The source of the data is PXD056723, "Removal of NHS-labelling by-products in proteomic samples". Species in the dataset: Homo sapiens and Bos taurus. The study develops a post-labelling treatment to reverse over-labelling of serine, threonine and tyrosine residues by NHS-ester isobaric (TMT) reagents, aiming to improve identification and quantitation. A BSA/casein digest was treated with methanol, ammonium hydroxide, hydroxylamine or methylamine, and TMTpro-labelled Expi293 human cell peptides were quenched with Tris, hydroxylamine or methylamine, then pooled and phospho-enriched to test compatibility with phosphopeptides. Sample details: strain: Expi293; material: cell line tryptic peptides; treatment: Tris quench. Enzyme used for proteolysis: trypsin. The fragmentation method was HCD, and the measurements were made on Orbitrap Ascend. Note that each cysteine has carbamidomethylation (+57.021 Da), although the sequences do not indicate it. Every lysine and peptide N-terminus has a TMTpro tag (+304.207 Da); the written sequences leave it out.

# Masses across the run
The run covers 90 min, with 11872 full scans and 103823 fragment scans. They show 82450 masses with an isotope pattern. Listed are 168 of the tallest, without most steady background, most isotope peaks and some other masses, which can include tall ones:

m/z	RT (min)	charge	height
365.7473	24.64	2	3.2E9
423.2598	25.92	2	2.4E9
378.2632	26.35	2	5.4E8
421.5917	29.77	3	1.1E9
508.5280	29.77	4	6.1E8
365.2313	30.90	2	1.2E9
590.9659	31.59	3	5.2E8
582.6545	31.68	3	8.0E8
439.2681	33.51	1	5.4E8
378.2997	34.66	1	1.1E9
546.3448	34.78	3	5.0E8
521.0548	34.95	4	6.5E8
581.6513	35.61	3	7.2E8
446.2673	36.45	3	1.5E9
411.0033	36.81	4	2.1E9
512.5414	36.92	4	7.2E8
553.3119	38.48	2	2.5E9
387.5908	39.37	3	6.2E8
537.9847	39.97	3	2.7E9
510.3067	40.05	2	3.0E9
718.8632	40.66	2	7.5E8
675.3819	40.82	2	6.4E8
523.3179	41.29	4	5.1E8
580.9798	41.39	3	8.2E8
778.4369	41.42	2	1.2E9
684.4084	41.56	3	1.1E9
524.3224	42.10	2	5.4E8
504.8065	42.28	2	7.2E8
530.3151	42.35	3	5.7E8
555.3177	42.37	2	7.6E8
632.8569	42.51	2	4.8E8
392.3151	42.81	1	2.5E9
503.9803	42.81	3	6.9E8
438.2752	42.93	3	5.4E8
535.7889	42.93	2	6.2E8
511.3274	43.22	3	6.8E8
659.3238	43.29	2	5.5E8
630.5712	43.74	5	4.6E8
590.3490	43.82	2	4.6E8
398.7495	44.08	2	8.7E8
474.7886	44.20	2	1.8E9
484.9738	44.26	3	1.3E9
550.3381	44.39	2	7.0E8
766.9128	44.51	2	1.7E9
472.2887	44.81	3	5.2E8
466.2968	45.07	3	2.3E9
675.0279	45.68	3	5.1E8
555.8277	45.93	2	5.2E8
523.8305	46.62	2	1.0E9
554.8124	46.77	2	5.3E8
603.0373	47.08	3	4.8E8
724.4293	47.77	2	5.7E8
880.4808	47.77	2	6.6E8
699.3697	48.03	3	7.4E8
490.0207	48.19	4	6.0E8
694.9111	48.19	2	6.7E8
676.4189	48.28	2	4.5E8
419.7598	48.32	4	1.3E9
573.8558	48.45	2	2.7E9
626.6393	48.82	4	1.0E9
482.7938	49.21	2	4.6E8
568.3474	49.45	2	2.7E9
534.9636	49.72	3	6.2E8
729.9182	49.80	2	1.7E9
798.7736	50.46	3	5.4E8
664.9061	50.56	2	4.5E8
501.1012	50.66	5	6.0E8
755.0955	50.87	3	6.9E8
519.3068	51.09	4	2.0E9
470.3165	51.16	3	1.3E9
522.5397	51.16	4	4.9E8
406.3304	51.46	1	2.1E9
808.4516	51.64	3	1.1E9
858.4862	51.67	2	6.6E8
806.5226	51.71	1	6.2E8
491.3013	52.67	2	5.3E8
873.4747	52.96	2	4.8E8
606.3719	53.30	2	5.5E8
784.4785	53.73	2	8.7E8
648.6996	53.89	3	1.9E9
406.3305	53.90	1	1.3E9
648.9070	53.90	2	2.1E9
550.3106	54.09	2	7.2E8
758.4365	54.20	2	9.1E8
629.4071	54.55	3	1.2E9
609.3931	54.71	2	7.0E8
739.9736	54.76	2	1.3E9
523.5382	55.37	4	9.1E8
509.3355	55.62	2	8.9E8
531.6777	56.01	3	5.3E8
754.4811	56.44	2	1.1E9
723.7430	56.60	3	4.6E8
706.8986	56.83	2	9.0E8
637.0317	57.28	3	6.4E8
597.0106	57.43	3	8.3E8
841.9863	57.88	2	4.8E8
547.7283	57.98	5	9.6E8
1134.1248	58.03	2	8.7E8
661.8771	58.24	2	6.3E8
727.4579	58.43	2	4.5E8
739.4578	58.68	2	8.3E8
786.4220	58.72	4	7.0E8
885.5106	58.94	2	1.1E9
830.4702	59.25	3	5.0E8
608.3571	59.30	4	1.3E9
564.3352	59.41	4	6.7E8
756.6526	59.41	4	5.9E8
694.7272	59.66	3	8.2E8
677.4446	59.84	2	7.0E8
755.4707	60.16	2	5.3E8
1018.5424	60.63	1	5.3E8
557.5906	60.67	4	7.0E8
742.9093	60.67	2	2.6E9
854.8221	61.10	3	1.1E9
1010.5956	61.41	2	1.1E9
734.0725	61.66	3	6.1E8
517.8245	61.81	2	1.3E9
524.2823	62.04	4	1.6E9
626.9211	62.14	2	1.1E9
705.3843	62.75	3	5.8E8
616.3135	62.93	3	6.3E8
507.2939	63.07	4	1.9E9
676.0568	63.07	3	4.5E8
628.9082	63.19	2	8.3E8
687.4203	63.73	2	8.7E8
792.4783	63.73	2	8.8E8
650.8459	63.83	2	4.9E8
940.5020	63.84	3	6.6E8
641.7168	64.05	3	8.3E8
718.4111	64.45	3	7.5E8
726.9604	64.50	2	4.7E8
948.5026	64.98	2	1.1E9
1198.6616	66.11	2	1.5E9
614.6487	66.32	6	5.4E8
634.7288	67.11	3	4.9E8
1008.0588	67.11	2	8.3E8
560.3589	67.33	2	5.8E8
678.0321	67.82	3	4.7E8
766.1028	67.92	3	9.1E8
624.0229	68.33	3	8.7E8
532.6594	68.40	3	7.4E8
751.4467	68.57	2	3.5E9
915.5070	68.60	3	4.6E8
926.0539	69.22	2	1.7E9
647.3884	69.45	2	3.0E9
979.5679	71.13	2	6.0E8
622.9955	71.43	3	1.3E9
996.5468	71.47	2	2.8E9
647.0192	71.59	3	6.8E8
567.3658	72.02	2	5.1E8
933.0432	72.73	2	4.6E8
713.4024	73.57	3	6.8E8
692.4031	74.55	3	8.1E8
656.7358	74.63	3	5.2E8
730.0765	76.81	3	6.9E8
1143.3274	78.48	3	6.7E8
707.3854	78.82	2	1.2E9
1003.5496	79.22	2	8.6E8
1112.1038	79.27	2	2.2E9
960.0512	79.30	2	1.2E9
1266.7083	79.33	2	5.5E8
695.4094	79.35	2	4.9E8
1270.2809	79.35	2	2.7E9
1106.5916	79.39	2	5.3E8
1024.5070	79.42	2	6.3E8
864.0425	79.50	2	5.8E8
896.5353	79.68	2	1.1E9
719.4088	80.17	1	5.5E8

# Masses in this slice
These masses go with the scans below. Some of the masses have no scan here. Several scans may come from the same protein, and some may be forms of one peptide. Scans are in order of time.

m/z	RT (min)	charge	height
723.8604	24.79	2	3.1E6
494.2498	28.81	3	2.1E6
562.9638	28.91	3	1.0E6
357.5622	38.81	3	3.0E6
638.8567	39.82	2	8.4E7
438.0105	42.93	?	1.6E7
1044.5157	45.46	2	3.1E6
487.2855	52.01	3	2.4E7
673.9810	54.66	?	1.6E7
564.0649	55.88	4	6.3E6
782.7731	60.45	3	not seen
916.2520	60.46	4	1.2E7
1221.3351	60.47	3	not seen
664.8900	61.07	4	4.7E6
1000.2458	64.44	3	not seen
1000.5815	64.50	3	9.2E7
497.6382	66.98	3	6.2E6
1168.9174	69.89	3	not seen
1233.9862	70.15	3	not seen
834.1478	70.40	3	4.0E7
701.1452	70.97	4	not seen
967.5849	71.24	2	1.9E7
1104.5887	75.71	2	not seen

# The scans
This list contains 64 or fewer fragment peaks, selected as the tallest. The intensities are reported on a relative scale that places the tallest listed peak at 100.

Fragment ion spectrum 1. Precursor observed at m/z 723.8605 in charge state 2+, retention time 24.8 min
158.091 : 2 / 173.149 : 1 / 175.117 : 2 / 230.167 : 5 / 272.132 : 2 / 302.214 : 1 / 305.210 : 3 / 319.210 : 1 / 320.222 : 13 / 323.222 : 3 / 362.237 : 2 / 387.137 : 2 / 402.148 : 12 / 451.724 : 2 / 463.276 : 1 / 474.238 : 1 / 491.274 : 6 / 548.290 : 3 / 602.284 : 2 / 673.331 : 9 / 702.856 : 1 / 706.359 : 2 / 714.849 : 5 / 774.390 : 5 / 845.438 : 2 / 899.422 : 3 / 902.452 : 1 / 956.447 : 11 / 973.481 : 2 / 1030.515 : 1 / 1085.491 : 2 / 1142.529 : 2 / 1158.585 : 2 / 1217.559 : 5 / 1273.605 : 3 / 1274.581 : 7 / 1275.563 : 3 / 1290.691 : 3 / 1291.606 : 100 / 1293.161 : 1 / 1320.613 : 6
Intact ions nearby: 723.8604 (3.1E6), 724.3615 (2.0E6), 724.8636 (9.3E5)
Matches: {"GEGPEAGAGGAGGR": "confident"}
Source protein: Isoform 2 of Extended synaptotagmin-2 (ESYT2, A0FGR8-2)
Fragment ions: y1-NH3 (158.091) | y1 (175.117) | y3-NH3 (272.132) | cleaved tag (305.210) | b1 (362.237) | a2 (463.276) | y6 (474.238) | b2 (491.274) | b3 (548.290) | y8 (602.284) | y9 (673.331) | precursor-H2O^2 (714.849) | b5 (774.390) | b6 (845.438) | y11 (899.422) | b7 (902.452) | y12 (956.447) | b8 (973.481) | b9 (1030.515) | y13 (1085.491)

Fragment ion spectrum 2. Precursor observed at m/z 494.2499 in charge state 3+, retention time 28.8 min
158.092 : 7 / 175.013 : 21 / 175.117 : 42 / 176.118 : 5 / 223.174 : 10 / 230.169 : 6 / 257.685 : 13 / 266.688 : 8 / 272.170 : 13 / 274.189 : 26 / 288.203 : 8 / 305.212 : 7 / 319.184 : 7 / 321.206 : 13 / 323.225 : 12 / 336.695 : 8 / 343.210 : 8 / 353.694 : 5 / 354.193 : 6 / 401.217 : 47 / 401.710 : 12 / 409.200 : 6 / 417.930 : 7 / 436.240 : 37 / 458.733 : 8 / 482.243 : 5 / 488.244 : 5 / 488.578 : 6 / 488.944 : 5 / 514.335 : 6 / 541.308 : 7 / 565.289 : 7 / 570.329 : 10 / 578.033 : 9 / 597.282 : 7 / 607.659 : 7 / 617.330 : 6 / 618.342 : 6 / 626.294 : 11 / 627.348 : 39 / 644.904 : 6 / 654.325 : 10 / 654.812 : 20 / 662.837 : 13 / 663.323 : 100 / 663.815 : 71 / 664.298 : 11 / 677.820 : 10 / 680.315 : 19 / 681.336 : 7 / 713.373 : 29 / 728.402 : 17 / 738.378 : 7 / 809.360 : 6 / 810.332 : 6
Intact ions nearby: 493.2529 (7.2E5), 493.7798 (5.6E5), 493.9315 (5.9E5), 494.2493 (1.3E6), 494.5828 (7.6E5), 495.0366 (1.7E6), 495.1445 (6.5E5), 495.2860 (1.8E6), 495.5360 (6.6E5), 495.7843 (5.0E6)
Matches: {"MEDENNRLR": "confident"}
Source protein: Protein HEXIM1 (HEXIM1, O94992)
Fragment ions: y1-NH3 (158.092) | y1 (175.117) | y1+i (176.118) | y2 (288.203) | cleaved tag (305.212) | y5^2 (336.695) | y6^2 (401.217) | y7^2 (458.733) | precursor-H2O^3 (488.244) | precursor-NH3^3 (488.578) | y4-NH3 (541.308) | b2 (565.289) | b7^2 (597.282) | b3 (680.315) | b4 (809.360)

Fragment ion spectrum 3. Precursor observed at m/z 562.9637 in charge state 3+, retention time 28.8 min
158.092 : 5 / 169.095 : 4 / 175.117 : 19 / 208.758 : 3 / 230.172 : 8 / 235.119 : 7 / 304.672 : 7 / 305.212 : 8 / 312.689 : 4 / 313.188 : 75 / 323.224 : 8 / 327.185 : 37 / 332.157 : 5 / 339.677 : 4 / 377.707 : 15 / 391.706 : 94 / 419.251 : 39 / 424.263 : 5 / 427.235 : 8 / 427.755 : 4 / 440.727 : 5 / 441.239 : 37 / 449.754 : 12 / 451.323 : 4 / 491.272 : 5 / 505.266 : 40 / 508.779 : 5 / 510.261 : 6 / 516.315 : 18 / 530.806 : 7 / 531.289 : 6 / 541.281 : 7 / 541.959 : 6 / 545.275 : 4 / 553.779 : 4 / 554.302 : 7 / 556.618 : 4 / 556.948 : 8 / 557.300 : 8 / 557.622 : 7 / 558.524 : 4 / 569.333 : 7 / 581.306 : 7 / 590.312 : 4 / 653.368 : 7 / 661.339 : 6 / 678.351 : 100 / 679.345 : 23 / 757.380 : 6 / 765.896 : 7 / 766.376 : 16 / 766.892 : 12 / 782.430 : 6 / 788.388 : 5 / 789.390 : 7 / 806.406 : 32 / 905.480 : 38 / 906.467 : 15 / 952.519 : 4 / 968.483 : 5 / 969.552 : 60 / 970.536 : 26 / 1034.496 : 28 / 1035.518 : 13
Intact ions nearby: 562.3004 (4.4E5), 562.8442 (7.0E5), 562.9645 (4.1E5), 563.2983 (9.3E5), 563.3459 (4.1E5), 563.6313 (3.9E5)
Matches: {"NPHEVQPAYATR": "confident"}
Source protein: Egl nine homolog 1 (EGLN1, Q9GZT9)
Fragment ions: y1-NH3 (158.092) | int(PA) (169.095) | y1 (175.117) | int(PH) (235.119) | cleaved tag (305.212) | b3^2 (327.185) | int(PAY) (332.157) | y6^2 (339.677) | b4^2 (391.706) | b1 (419.251) | b5^2 (441.239) | b6^2 (505.266) | y4 (510.261) | b2 (516.315) | b7-NH3^2 (545.275) | precursor-H2O^3 (556.948) | y5 (581.306) | b3 (653.368) | y6 (678.351) | y7-H2O (788.388) | y7-NH3 (789.390) | y7 (806.406) | y8 (905.480)

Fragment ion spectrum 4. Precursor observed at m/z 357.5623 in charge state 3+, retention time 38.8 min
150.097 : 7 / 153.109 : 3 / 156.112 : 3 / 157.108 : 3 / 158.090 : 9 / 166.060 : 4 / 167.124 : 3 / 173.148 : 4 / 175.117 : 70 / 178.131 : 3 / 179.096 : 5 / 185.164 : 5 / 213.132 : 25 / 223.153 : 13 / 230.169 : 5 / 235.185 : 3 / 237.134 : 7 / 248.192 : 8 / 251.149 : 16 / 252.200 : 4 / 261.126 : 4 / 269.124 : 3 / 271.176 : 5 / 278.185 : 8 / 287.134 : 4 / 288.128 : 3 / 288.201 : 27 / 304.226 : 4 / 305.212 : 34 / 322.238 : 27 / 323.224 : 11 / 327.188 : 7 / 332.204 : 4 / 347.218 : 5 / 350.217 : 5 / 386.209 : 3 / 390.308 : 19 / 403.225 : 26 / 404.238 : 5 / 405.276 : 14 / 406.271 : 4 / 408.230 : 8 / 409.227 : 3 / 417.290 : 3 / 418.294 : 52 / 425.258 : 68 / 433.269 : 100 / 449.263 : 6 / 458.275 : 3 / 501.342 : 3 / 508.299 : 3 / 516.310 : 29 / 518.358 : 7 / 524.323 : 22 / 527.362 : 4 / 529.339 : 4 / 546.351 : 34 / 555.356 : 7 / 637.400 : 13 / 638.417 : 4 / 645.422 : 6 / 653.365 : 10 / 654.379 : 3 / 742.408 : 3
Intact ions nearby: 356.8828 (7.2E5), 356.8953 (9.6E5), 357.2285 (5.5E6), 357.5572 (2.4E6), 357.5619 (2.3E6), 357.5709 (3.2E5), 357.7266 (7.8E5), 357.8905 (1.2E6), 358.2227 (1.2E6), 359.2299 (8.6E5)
Matches: no confident match

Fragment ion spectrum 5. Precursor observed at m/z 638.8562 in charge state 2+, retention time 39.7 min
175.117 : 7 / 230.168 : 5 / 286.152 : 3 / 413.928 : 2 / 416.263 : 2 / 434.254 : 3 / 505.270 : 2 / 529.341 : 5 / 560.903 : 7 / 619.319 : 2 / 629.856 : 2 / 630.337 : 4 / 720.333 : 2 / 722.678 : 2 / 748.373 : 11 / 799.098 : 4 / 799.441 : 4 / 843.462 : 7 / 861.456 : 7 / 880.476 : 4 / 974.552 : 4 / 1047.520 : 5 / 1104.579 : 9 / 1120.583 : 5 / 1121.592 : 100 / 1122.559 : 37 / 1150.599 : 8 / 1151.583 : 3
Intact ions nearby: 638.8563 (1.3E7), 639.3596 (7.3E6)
Matches: {"EANEILQR": "probable"}
Source protein: Inosine-5'-monophosphate dehydrogenase 2 (IMPDH2, P12268) (or a close relative)
Fragment ions: y1 (175.117) | y2-NH3 (286.152) | y3 (416.263) | b1 (434.254) | y4 (529.341) | precursor-H2O^2 (629.856) | b4 (748.373) | y7 (843.462) | b5 (861.456)

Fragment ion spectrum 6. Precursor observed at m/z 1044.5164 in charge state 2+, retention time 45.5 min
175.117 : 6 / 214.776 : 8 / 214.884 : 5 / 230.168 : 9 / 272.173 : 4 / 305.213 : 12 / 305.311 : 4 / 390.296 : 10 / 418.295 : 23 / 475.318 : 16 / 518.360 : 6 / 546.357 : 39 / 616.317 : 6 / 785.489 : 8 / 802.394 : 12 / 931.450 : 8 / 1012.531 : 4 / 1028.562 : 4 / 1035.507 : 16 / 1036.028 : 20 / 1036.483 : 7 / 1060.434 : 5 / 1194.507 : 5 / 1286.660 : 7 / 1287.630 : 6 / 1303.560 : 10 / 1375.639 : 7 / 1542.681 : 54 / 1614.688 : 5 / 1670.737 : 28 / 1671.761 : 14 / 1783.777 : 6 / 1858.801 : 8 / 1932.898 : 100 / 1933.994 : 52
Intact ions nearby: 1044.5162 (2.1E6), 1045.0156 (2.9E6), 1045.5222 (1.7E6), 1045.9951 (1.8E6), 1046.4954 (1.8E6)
Matches: {"LGAPAAGGEEEWGQQQR": "confident"}
Source protein: Protein HEXIM1 (HEXIM1, O94992)
Fragment ions: y1 (175.117) | cleaved tag (305.213) | a1 (390.296) | b1 (418.295) | b2 (475.318) | a3 (518.360) | b3 (546.357) | y5 (616.317) | b6 (785.489) | y6 (802.394) | y7 (931.450) | b9 (1028.562) | precursor-H2O^2 (1035.507) | precursor-NH3^2 (1036.028) | b11 (1286.660) | y11 (1303.560) | y14 (1542.681) | y16 (1670.737)

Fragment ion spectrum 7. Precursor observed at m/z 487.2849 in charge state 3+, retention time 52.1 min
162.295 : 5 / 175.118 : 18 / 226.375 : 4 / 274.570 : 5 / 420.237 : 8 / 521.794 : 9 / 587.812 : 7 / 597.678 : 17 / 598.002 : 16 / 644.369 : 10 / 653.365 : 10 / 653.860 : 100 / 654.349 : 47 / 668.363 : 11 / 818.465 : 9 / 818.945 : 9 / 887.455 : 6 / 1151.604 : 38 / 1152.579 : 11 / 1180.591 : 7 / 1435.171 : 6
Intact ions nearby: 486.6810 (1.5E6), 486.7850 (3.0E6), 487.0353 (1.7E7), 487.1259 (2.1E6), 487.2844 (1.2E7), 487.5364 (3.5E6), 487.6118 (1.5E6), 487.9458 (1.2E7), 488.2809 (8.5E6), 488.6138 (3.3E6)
Matches: no reliable match

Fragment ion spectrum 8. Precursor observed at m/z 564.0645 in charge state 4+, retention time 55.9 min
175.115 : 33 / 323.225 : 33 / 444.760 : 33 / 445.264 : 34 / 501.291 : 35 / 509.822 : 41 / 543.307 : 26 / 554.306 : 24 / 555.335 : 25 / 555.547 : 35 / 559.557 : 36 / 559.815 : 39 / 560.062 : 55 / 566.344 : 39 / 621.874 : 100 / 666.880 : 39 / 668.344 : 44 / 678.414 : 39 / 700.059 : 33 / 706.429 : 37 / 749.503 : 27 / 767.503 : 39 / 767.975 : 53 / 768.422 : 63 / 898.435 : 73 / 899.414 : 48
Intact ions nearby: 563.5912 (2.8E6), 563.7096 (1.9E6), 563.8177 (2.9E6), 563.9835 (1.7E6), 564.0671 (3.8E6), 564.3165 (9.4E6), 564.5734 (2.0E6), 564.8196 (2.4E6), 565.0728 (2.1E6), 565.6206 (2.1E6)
Matches: {"LRAENLQLLTENELHR": "probable"}
Source protein: Protein HEXIM1 (HEXIM1, O94992)
Fragment ions: y1 (175.115) | b3^2 (323.225) | b5^2 (444.760) | b5^2+i (445.264) | y4 (554.306) | precursor-H2O^4 (559.557) | precursor-NH3^4 (559.815) | precursor-NH3^4+i (560.062) | b8^2 (621.874) | y5 (668.344) | b9^2 (678.414) | y7 (898.435)

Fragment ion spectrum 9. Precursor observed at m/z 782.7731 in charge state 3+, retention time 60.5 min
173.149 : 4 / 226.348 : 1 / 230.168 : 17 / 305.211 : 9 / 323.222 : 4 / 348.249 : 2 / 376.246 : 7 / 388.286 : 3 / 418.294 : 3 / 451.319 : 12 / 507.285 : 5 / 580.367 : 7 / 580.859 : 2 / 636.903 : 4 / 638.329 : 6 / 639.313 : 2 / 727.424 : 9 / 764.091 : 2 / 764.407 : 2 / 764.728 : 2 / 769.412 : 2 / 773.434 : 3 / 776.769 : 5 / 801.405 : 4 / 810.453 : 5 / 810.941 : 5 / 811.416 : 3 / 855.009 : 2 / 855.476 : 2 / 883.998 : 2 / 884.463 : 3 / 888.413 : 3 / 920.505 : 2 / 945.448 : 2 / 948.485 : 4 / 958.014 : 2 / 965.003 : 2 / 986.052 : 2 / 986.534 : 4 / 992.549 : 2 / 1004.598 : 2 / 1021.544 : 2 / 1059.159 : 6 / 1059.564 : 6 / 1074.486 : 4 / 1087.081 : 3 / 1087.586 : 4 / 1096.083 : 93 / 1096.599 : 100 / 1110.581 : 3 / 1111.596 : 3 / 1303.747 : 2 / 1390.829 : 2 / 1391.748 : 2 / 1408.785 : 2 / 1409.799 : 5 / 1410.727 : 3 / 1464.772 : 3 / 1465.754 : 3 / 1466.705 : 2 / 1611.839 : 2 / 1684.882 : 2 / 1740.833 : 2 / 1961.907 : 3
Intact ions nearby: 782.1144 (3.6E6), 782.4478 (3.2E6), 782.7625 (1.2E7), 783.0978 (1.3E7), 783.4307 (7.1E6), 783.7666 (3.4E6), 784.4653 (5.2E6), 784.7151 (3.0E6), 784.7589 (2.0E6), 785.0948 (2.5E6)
Matches: {"AMMYSGELKFEK": "probable"}
Source protein: Inosine-5'-monophosphate dehydrogenase 2 (IMPDH2, P12268)
Fragment ions: cleaved tag (305.211) | a1 (348.249) | b1 (376.246) | y1 (451.319) | b2 (507.285) | y2 (580.367) | y5^2 (636.903) | b3 (638.329) | y3 (727.424) | precursor-H2O^3 (776.769) | b4 (801.405) | b9^2 (810.453) | b5 (888.413) | y10^2 (920.505) | b6 (945.448) | b11^2 (948.485) | b7 (1074.486)

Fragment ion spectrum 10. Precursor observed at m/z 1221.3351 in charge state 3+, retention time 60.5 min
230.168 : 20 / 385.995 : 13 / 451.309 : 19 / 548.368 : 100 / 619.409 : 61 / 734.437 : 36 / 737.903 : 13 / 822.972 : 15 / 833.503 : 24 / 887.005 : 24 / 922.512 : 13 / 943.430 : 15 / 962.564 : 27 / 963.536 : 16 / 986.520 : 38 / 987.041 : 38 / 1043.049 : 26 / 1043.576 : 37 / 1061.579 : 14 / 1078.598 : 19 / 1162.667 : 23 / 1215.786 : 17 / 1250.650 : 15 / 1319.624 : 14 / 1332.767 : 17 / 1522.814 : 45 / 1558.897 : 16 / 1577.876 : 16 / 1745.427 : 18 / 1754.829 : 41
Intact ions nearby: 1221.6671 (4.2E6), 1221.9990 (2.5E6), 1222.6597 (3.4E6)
Matches: {"NHEEEVKGLQAQIASSGLTVEVDAPK": "confident"}
Source protein: Keratin, type I cytoskeletal 18 (KRT18, P05783) (or a close relative)
Fragment ions: y2 (548.368) | y3 (619.409) | y4 (734.437) | b7^2 (737.903) | b9^2 (822.972) | y5 (833.503) | b10^2 (887.005) | b11^2 (922.512) | b5 (943.430) | y6 (962.564) | b14^2 (1078.598) | y8 (1162.667) | y10 (1332.767) | y13 (1577.876)

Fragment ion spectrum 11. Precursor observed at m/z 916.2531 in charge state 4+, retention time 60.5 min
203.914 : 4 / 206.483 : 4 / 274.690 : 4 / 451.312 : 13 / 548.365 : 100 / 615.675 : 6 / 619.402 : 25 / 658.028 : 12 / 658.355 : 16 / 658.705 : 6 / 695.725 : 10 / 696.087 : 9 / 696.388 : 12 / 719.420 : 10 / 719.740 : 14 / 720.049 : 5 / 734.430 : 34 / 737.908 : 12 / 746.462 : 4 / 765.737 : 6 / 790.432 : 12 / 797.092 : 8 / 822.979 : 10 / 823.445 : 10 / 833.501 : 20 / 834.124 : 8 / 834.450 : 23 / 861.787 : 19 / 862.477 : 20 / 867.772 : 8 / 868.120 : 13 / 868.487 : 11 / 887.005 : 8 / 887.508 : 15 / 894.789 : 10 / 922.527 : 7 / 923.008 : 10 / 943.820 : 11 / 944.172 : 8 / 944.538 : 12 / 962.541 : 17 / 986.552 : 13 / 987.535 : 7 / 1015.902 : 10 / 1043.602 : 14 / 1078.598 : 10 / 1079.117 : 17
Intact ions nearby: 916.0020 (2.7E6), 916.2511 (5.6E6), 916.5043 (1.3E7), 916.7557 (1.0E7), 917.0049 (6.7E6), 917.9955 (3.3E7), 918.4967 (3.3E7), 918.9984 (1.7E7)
The same neutral mass as scan 10, at another charge and at about the same time. Recurring here: scan 10's b9^2, b10^2, b11^2, b14^2, y2, y3, y4 and y5.
Matches: {"NHEEEVKGLQAQIASSGLTVEVDAPK": "confident"}
Source protein: Keratin, type I cytoskeletal 18 (KRT18, P05783) (or a close relative)
Fragment ions: y2^2 (274.690) | y1 (451.312) | y2 (548.365) | y3 (619.402) | b12^3 (658.028) | b13^3 (695.725) | y4 (734.430) | b7^2 (737.908) | b9^2 (822.979) | y5 (833.501) | b18^3 (834.124) | b10^2 (887.005) | b10^2+i (887.508) | b11^2 (922.527) | y6-H2O (944.538) | y6 (962.541) | b12^2 (986.552) | y7-H2O (1043.602) | b14^2 (1078.598)

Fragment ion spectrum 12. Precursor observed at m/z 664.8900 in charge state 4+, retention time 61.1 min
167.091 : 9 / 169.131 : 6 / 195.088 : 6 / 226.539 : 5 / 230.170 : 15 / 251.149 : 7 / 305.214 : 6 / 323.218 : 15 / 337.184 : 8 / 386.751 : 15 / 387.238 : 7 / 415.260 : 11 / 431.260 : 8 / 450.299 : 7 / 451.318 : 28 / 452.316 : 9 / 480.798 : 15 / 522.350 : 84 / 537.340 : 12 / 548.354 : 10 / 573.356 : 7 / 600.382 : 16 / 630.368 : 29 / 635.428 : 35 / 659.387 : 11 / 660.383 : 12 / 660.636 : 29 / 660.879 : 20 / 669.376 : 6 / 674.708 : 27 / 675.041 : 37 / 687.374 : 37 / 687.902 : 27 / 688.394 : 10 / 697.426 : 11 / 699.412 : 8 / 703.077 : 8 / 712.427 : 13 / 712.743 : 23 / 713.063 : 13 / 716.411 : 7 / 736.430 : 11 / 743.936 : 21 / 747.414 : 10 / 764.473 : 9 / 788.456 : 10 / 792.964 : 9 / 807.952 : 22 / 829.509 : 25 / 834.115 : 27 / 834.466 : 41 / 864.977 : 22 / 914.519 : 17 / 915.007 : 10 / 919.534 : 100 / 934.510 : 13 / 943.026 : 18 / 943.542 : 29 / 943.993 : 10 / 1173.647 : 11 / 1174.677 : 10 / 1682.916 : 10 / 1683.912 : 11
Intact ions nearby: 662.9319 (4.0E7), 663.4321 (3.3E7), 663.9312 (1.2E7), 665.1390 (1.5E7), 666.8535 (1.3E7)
Matches: {"RFGVPVIADGGIQNVGHIAK": "confident"}
Source protein: Inosine-5'-monophosphate dehydrogenase 2 (IMPDH2, P12268)
Fragment ions: cleaved tag (305.214) | y4^2 (386.751) | y5^2 (415.260) | b5^2 (431.260) | y1 (451.318) | b6^2 (480.798) | y2 (522.350) | b7^2 (537.340) | b9^2 (630.368) | y3 (635.428) | precursor-H2O^4 (660.383) | precursor-NH3^4 (660.636) | b17^3 (674.708) | b17^3+i (675.041) | y11^2 (699.412) | b12^2 (743.936) | b4 (764.473) | b13^2 (807.952) | y5 (829.509) | b14^2 (864.977) | b15^2 (914.519) | b16-NH3^2 (934.510) | b16^2 (943.026)

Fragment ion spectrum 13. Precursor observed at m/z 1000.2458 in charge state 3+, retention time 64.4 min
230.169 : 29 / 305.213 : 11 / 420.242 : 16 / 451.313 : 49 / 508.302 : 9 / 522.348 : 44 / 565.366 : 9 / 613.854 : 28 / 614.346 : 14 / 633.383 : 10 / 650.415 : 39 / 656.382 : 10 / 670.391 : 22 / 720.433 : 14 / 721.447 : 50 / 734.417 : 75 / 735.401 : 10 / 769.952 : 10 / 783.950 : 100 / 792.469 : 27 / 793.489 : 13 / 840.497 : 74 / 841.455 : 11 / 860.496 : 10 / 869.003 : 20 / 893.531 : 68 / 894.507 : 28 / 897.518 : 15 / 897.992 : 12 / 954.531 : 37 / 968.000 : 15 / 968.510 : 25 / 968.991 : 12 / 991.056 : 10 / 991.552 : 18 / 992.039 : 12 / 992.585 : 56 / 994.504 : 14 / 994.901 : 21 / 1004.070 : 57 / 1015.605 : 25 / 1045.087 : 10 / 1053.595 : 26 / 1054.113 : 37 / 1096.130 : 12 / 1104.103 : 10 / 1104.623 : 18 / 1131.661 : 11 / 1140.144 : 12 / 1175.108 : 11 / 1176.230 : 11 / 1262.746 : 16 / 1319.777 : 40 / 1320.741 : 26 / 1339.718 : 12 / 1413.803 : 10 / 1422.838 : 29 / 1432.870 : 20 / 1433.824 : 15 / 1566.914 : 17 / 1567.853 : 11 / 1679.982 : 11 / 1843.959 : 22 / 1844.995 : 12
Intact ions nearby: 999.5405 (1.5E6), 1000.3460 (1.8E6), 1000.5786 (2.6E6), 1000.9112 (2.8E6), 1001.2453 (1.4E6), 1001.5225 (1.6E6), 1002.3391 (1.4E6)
Matches: {"DKYPNLQVIGGNVVTAAQAK": "confident"}
Source protein: Inosine-5'-monophosphate dehydrogenase 2 (IMPDH2, P12268)
Fragment ions: cleaved tag (305.213) | b1 (420.242) | y1 (451.313) | b3^2 (508.302) | y2 (522.348) | b5^2 (613.854) | y3-NH3 (633.383) | y3 (650.415) | b6^2 (670.391) | y4 (721.447) | b7^2 (734.417) | b8^2 (783.950) | y5 (792.469) | b9^2 (840.497) | b10-NH3^2 (860.496) | b10^2 (869.003) | y6 (893.531) | b11^2 (897.518) | b12^2 (954.531) | y17^2 (992.585) | b13^2 (1004.070) | b3 (1015.605) | b14-NH3^2 (1045.087) | b14^2 (1053.595) | y10 (1262.746) | y11 (1319.777) | y12 (1432.870) | b8 (1566.914) | b9 (1679.982)

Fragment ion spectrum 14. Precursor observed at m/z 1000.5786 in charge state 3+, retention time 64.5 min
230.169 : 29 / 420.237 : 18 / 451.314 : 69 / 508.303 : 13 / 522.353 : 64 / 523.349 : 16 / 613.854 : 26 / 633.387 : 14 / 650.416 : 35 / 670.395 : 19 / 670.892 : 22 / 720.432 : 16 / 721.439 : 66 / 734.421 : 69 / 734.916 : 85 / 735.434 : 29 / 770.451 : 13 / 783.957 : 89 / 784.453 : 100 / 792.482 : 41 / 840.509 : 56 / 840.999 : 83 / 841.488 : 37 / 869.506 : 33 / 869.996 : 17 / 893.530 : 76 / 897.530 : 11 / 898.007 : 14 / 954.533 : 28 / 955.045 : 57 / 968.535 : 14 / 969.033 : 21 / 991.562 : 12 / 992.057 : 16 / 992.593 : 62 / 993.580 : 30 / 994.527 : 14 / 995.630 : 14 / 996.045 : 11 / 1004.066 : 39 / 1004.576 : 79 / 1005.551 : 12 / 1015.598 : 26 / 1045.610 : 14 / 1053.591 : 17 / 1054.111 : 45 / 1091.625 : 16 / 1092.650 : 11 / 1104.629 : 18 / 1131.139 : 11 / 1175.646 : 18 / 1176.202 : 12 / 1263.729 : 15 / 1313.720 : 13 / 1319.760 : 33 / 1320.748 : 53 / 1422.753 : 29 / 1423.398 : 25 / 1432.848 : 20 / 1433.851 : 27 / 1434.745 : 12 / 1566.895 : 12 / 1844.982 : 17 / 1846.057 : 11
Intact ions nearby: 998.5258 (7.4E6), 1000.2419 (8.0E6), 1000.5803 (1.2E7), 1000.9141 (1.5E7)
Matches: {"DKYPNLQVIGGNVVTAAQAK picked at isotope +1": "possible", "DKYPNLQ(+0.98)VIGGNVVTAAQAK": "unlikely", "DKYPNLQVIGGN(+0.98)VVTAAQAK": "unlikely"}
Source protein: Inosine-5'-monophosphate dehydrogenase 2 (IMPDH2, P12268), if the peptide is right
Fragment ions, assuming the first: b1 (420.237) | y1 (451.314) | b3^2 (508.303) | y2 (522.353) | b5^2 (613.854) | y3-NH3 (633.387) | y3 (650.416) | b6^2 (670.395) | b6^2+i (670.892) | y4 (721.439) | b7^2 (734.421) | b7^2+i (734.916) | b8^2 (783.957) | b8^2+i (784.453) | y5 (792.482) | b9^2 (840.509) | y6 (893.530) | b11^2 (897.530) | b12^2 (954.533) | y7 (992.593) | b13^2 (1004.066) | b13^2+i (1004.576) | b3 (1015.598) | b14^2 (1053.591) | b16-NH3^2 (1131.139) | y11 (1319.760) | y12 (1432.848) | y12+i (1433.851) | b8 (1566.895)

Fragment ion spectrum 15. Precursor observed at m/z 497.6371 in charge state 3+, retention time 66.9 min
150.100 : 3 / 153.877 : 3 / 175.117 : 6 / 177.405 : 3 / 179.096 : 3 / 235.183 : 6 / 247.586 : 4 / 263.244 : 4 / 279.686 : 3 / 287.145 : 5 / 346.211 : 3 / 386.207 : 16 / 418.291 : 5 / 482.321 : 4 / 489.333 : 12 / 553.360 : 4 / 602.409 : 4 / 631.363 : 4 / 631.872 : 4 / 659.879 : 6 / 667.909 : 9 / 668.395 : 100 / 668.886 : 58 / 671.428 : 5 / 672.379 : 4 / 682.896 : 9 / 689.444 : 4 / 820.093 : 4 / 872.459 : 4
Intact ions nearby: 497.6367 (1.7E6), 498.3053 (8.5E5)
Matches: {"LALSLFRPGGR": "probable"}
Source protein: Splicing factor, arginine/serine-rich 19 (SCAF1, Q9H7N4)
Fragment ions: y1 (175.117) | y4 (386.207) | b1 (418.291) | b2 (489.333) | b7^2 (553.360) | b3 (602.409) | b4-H2O (671.428) | b4 (689.444) | y8-NH3 (872.459)

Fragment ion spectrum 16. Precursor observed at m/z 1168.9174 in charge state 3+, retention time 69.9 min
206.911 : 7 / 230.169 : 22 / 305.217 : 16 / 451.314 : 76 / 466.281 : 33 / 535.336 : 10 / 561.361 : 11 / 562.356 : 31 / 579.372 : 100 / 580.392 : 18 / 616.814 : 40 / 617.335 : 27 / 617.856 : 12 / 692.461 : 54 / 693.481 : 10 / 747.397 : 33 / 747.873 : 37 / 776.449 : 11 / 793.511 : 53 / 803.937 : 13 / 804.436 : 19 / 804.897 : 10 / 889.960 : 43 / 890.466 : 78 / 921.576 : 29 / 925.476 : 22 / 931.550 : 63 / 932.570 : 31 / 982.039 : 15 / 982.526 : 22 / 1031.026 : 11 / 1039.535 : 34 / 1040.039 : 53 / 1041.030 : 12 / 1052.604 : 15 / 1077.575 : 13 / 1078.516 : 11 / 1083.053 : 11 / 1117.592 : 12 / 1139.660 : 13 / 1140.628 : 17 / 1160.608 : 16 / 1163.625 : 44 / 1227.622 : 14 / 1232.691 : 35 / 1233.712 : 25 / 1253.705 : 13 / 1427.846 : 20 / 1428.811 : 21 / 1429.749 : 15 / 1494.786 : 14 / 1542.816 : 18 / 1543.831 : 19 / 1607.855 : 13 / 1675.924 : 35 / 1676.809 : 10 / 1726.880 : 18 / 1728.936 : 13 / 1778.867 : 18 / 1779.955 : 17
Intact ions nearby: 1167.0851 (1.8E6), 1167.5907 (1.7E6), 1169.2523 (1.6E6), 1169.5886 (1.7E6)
Matches: {"RLLEDGEDFNLGDALDSSNSMQTIQK": "confident"}
Source protein: Keratin, type I cytoskeletal 18 (KRT18, P05783) (or a close relative)
Fragment ions: cleaved tag (305.217) | y1 (451.314) | b5^2 (466.281) | y2-NH3 (562.356) | y2 (579.372) | b8^2 (616.814) | y3 (692.461) | y4 (793.511) | b11^2 (803.937) | b11^2+i (804.436) | b13^2 (889.960) | b13^2+i (890.466) | y5 (921.576) | b14^2 (925.476) | b5 (931.550) | b16-NH3^2 (1031.026) | b16^2 (1039.535) | b16^2+i (1040.039) | y6 (1052.604) | b17^2 (1083.053) | y7 (1139.660) | y8 (1253.705) | y13 (1726.880) | b13 (1778.867)

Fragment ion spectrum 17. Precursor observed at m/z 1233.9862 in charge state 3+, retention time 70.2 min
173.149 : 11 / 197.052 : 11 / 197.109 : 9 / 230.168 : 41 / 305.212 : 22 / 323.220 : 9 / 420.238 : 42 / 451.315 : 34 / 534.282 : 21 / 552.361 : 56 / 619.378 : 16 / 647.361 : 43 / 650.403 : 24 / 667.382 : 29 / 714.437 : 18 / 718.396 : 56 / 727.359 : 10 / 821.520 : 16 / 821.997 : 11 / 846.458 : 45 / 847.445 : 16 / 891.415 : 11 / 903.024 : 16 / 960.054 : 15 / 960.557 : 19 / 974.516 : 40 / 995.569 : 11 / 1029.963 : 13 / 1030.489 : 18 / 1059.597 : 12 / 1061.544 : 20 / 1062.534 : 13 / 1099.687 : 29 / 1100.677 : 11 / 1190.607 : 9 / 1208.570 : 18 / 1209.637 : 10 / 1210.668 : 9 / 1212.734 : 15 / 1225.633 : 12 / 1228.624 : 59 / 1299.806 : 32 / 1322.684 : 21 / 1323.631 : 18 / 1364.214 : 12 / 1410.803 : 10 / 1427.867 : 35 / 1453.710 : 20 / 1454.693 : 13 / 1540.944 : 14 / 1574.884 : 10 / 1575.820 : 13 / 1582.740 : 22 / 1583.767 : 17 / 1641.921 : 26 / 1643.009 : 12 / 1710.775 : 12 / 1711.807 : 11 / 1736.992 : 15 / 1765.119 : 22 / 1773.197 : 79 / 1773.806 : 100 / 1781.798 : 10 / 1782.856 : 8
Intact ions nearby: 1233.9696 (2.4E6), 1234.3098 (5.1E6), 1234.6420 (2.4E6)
Matches: {"DNLAQQSFNMEQANYTIQSLKDTK": "probable"}
Source protein: Charged multivesicular body protein 5 (CHMP5, Q9NZZ3)
Fragment ions: cleaved tag (305.212) | b1 (420.238) | y1 (451.315) | b2 (534.282) | y2 (552.361) | a3 (619.378) | b3 (647.361) | y6^2 (650.403) | y3 (667.382) | y7^2 (714.437) | b4 (718.396) | b5 (846.458) | y10^2 (903.024) | y11^2 (960.054) | y11^2+i (960.557) | b6 (974.516) | y12^2 (995.569) | y13^2 (1059.597) | b7 (1061.544) | y4 (1099.687) | b8-H2O (1190.607) | y6 (1299.806) | y7 (1427.867) | b10 (1453.710) | y8 (1540.944) | b11 (1582.740) | b12 (1710.775) | b13 (1781.798)

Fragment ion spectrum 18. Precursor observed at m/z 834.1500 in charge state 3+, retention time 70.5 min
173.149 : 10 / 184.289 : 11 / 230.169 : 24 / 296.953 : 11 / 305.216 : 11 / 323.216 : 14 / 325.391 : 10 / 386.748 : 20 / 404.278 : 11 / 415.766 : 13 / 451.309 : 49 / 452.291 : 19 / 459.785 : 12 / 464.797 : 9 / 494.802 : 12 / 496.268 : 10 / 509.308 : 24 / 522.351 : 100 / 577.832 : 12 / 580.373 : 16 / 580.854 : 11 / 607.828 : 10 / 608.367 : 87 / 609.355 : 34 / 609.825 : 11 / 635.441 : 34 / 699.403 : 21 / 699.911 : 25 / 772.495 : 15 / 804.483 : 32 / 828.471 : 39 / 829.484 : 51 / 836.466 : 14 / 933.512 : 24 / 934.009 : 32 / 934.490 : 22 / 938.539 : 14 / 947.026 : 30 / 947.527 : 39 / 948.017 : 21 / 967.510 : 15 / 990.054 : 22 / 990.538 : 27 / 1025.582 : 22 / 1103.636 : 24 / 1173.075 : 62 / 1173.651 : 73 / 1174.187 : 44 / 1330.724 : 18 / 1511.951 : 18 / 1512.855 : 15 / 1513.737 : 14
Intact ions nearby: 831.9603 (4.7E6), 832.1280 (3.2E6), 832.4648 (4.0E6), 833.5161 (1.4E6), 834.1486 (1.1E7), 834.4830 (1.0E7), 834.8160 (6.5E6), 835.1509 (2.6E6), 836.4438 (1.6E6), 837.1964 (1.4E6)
Against scan 12, the neutral mass is about 156.10 Da lighter. The peaks in common include that scan's y2, y3, y4^2 and y11^2. Moved by the same mass: scan 12's b4 to 608.367 (b3 here).
Matches: {"FGVPVIADGGIQNVGHIAK": "confident"}
Source protein: Inosine-5'-monophosphate dehydrogenase 2 (IMPDH2, P12268)
Fragment ions: cleaved tag (305.216) | y4^2 (386.748) | b1 (452.291) | y6^2 (464.797) | b2 (509.308) | y2 (522.351) | a3 (580.373) | b3 (608.367) | y3 (635.441) | y11^2 (699.403) | y11^2+i (699.911) | y4 (772.495) | b5 (804.483) | precursor-NH3^3 (828.471) | b16^2 (933.512) | b16^2+i (934.009) | y16-NH3^2 (938.539) | b17^2 (990.054) | b18^2 (1025.582) | b8 (1103.636) | y12 (1512.855)

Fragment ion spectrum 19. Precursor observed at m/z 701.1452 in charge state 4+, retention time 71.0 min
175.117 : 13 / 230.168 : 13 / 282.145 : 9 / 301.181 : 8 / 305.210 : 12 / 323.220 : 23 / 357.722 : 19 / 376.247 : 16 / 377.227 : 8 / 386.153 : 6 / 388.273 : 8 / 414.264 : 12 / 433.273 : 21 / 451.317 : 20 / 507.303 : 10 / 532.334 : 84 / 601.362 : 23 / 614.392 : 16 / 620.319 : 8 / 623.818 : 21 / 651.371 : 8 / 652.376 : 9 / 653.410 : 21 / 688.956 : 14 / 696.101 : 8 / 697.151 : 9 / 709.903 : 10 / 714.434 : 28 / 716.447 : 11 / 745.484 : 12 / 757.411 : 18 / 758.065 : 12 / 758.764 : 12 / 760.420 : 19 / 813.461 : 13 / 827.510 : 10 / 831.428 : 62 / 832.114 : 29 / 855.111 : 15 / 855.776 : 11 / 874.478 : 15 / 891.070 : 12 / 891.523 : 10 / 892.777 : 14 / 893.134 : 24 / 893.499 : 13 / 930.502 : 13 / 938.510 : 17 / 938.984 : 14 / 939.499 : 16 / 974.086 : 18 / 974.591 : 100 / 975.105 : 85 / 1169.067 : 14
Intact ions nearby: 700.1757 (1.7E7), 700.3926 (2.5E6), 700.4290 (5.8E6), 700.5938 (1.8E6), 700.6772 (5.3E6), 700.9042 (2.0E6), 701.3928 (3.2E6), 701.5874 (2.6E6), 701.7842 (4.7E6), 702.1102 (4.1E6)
Matches: {"GAVPPSIQDLTDHDLFAIKR": "probable"}
Source protein: Splicing factor, arginine/serine-rich 19 (SCAF1, Q9H7N4)
Fragment ions: y1 (175.117) | cleaved tag (305.210) | b2 (433.273) | b3 (532.334) | y8^2 (652.376) | y9^2 (709.903) | y17^3 (757.411) | y10^2 (760.420) | b6 (813.461) | y12^2 (874.478) | y13^2 (938.510)

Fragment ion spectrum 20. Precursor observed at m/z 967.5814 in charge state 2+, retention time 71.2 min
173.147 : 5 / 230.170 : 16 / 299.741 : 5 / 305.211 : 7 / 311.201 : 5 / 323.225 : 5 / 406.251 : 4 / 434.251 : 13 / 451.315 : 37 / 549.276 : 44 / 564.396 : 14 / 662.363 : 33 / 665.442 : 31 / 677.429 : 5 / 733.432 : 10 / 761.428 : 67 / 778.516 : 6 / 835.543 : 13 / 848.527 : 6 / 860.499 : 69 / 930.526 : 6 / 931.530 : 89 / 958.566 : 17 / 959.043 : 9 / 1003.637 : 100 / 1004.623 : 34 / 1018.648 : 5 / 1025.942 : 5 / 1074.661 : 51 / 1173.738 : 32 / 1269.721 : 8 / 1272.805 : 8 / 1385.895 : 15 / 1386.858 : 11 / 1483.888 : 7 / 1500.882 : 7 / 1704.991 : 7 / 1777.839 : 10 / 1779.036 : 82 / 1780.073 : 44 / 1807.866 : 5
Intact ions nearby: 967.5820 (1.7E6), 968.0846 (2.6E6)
Matches: {"EDLVVAPAGITLK": "confident"}
Source protein: Inosine-5'-monophosphate dehydrogenase 2 (IMPDH2, P12268)
Fragment ions: cleaved tag (305.211) | b1 (434.251) | y1 (451.315) | b2 (549.276) | y2 (564.396) | b3 (662.363) | y3 (665.442) | a4 (733.432) | b4 (761.428) | y5 (835.543) | b5 (860.499) | b6 (931.530) | precursor-H2O^2 (958.566) | y7 (1003.637) | y8 (1074.661) | y9 (1173.738) | b10 (1269.721) | y10 (1272.805) | y11 (1385.895) | y12-NH3 (1483.888)

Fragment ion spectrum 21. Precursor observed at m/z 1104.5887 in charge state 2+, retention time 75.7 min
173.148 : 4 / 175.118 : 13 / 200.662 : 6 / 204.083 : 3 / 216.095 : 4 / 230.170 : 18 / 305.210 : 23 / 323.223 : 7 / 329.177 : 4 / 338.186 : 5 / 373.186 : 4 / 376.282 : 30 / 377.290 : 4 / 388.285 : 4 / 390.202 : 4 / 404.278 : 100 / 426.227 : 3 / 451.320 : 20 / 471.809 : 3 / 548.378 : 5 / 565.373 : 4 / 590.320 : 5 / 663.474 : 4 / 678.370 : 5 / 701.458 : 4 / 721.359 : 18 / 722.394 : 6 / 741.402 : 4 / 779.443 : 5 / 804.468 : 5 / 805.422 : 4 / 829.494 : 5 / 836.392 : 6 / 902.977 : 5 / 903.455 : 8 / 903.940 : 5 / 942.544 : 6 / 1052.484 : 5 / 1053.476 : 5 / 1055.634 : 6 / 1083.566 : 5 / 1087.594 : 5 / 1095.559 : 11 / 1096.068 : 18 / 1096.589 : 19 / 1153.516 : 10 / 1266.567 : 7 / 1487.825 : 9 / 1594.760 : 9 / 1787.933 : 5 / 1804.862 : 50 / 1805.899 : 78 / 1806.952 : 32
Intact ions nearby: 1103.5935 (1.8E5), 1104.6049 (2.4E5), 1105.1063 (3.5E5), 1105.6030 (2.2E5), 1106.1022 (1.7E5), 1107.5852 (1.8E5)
Matches: {"VPLSQLLTSEDMTVSQR": "confident"}
Source protein: Isoform 2 of Extended synaptotagmin-2 (ESYT2, A0FGR8-2) (or a close relative)
Fragment ions: y1 (175.118) | y3-NH3 (373.186) | a1 (376.282) | b1 (404.278) | y5 (590.320) | b4 (701.458) | y6 (721.359) | b5 (829.494) | y7 (836.392) | y16^2 (902.977) | y9 (1052.484) | precursor-NH3^2 (1096.068) | y10 (1153.516) | b11 (1487.825) | y14 (1594.760)

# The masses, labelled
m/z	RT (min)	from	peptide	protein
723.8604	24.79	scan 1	GEGPEAGAGGAGGR	ESYT2
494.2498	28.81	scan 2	MEDENNRLR	HEXIM1
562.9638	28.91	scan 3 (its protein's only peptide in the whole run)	NPHEVQPAYATR	EGLN1 (rests on one peptide)
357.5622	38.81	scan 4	unknown	-
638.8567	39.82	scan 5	EANEILQR	IMPDH2 (or a close relative)
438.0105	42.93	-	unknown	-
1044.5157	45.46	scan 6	LGAPAAGGEEEWGQQQR	HEXIM1
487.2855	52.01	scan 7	unknown	-
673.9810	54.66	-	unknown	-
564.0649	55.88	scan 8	LRAENLQLLTENELHR	HEXIM1
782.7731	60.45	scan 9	AMMYSGELKFEK	IMPDH2
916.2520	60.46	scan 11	NHEEEVKGLQAQIASSGLTVEVDAPK	KRT18 (or a close relative)
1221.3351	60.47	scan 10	NHEEEVKGLQAQIASSGLTVEVDAPK	KRT18 (or a close relative)
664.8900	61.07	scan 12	RFGVPVIADGGIQNVGHIAK	IMPDH2
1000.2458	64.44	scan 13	DKYPNLQVIGGNVVTAAQAK	IMPDH2
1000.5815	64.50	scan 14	DKYPNLQVIGGNVVTAAQAK picked at isotope +1 (uncertain)	IMPDH2, if the peptide is right
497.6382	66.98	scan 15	LALSLFRPGGR	SCAF1
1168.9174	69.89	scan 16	RLLEDGEDFNLGDALDSSNSMQTIQK	KRT18 (or a close relative)
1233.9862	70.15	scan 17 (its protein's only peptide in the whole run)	DNLAQQSFNMEQANYTIQSLKDTK	CHMP5 (rests on one peptide)
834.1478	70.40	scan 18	FGVPVIADGGIQNVGHIAK	IMPDH2
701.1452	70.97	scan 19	GAVPPSIQDLTDHDLFAIKR	SCAF1
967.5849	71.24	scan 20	EDLVVAPAGITLK	IMPDH2
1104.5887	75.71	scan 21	VPLSQLLTSEDMTVSQR	ESYT2 (or a close relative)

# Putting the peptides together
- Scans 1 and 21: 2 peptides of Isoform 2 of Extended synaptotagmin-2 (ESYT2, A0FGR8-2). These scans cover residues 54-67 and 590-606 of its 893 residues. 1 of the peptides could also come from a close relative.
- Scans 2, 6 and 8: 3 peptides of Protein HEXIM1 (HEXIM1, O94992). These scans cover residues 130-146, 301-309 and 332-347 of its 359 residues.
- Scans 5, 9, 12, 13, 18 and 20: 6 peptides of Inosine-5'-monophosphate dehydrogenase 2 (IMPDH2, P12268). These scans cover residues 183-203, 292-311, 356-375 and 481-492 of its 514 residues. 1 of the peptides could also come from a close relative. Scan 14 may belong here too.
- Scans 10, 11 and 16: 2 peptides of Keratin, type I cytoskeletal 18 (KRT18, P05783). These scans cover residues 216-241 and 382-407 of its 430 residues.
- Scans 15 and 19: 2 peptides of Splicing factor, arginine/serine-rich 19 (SCAF1, Q9H7N4). These scans cover residues 405-415 and 684-703 of its 1312 residues.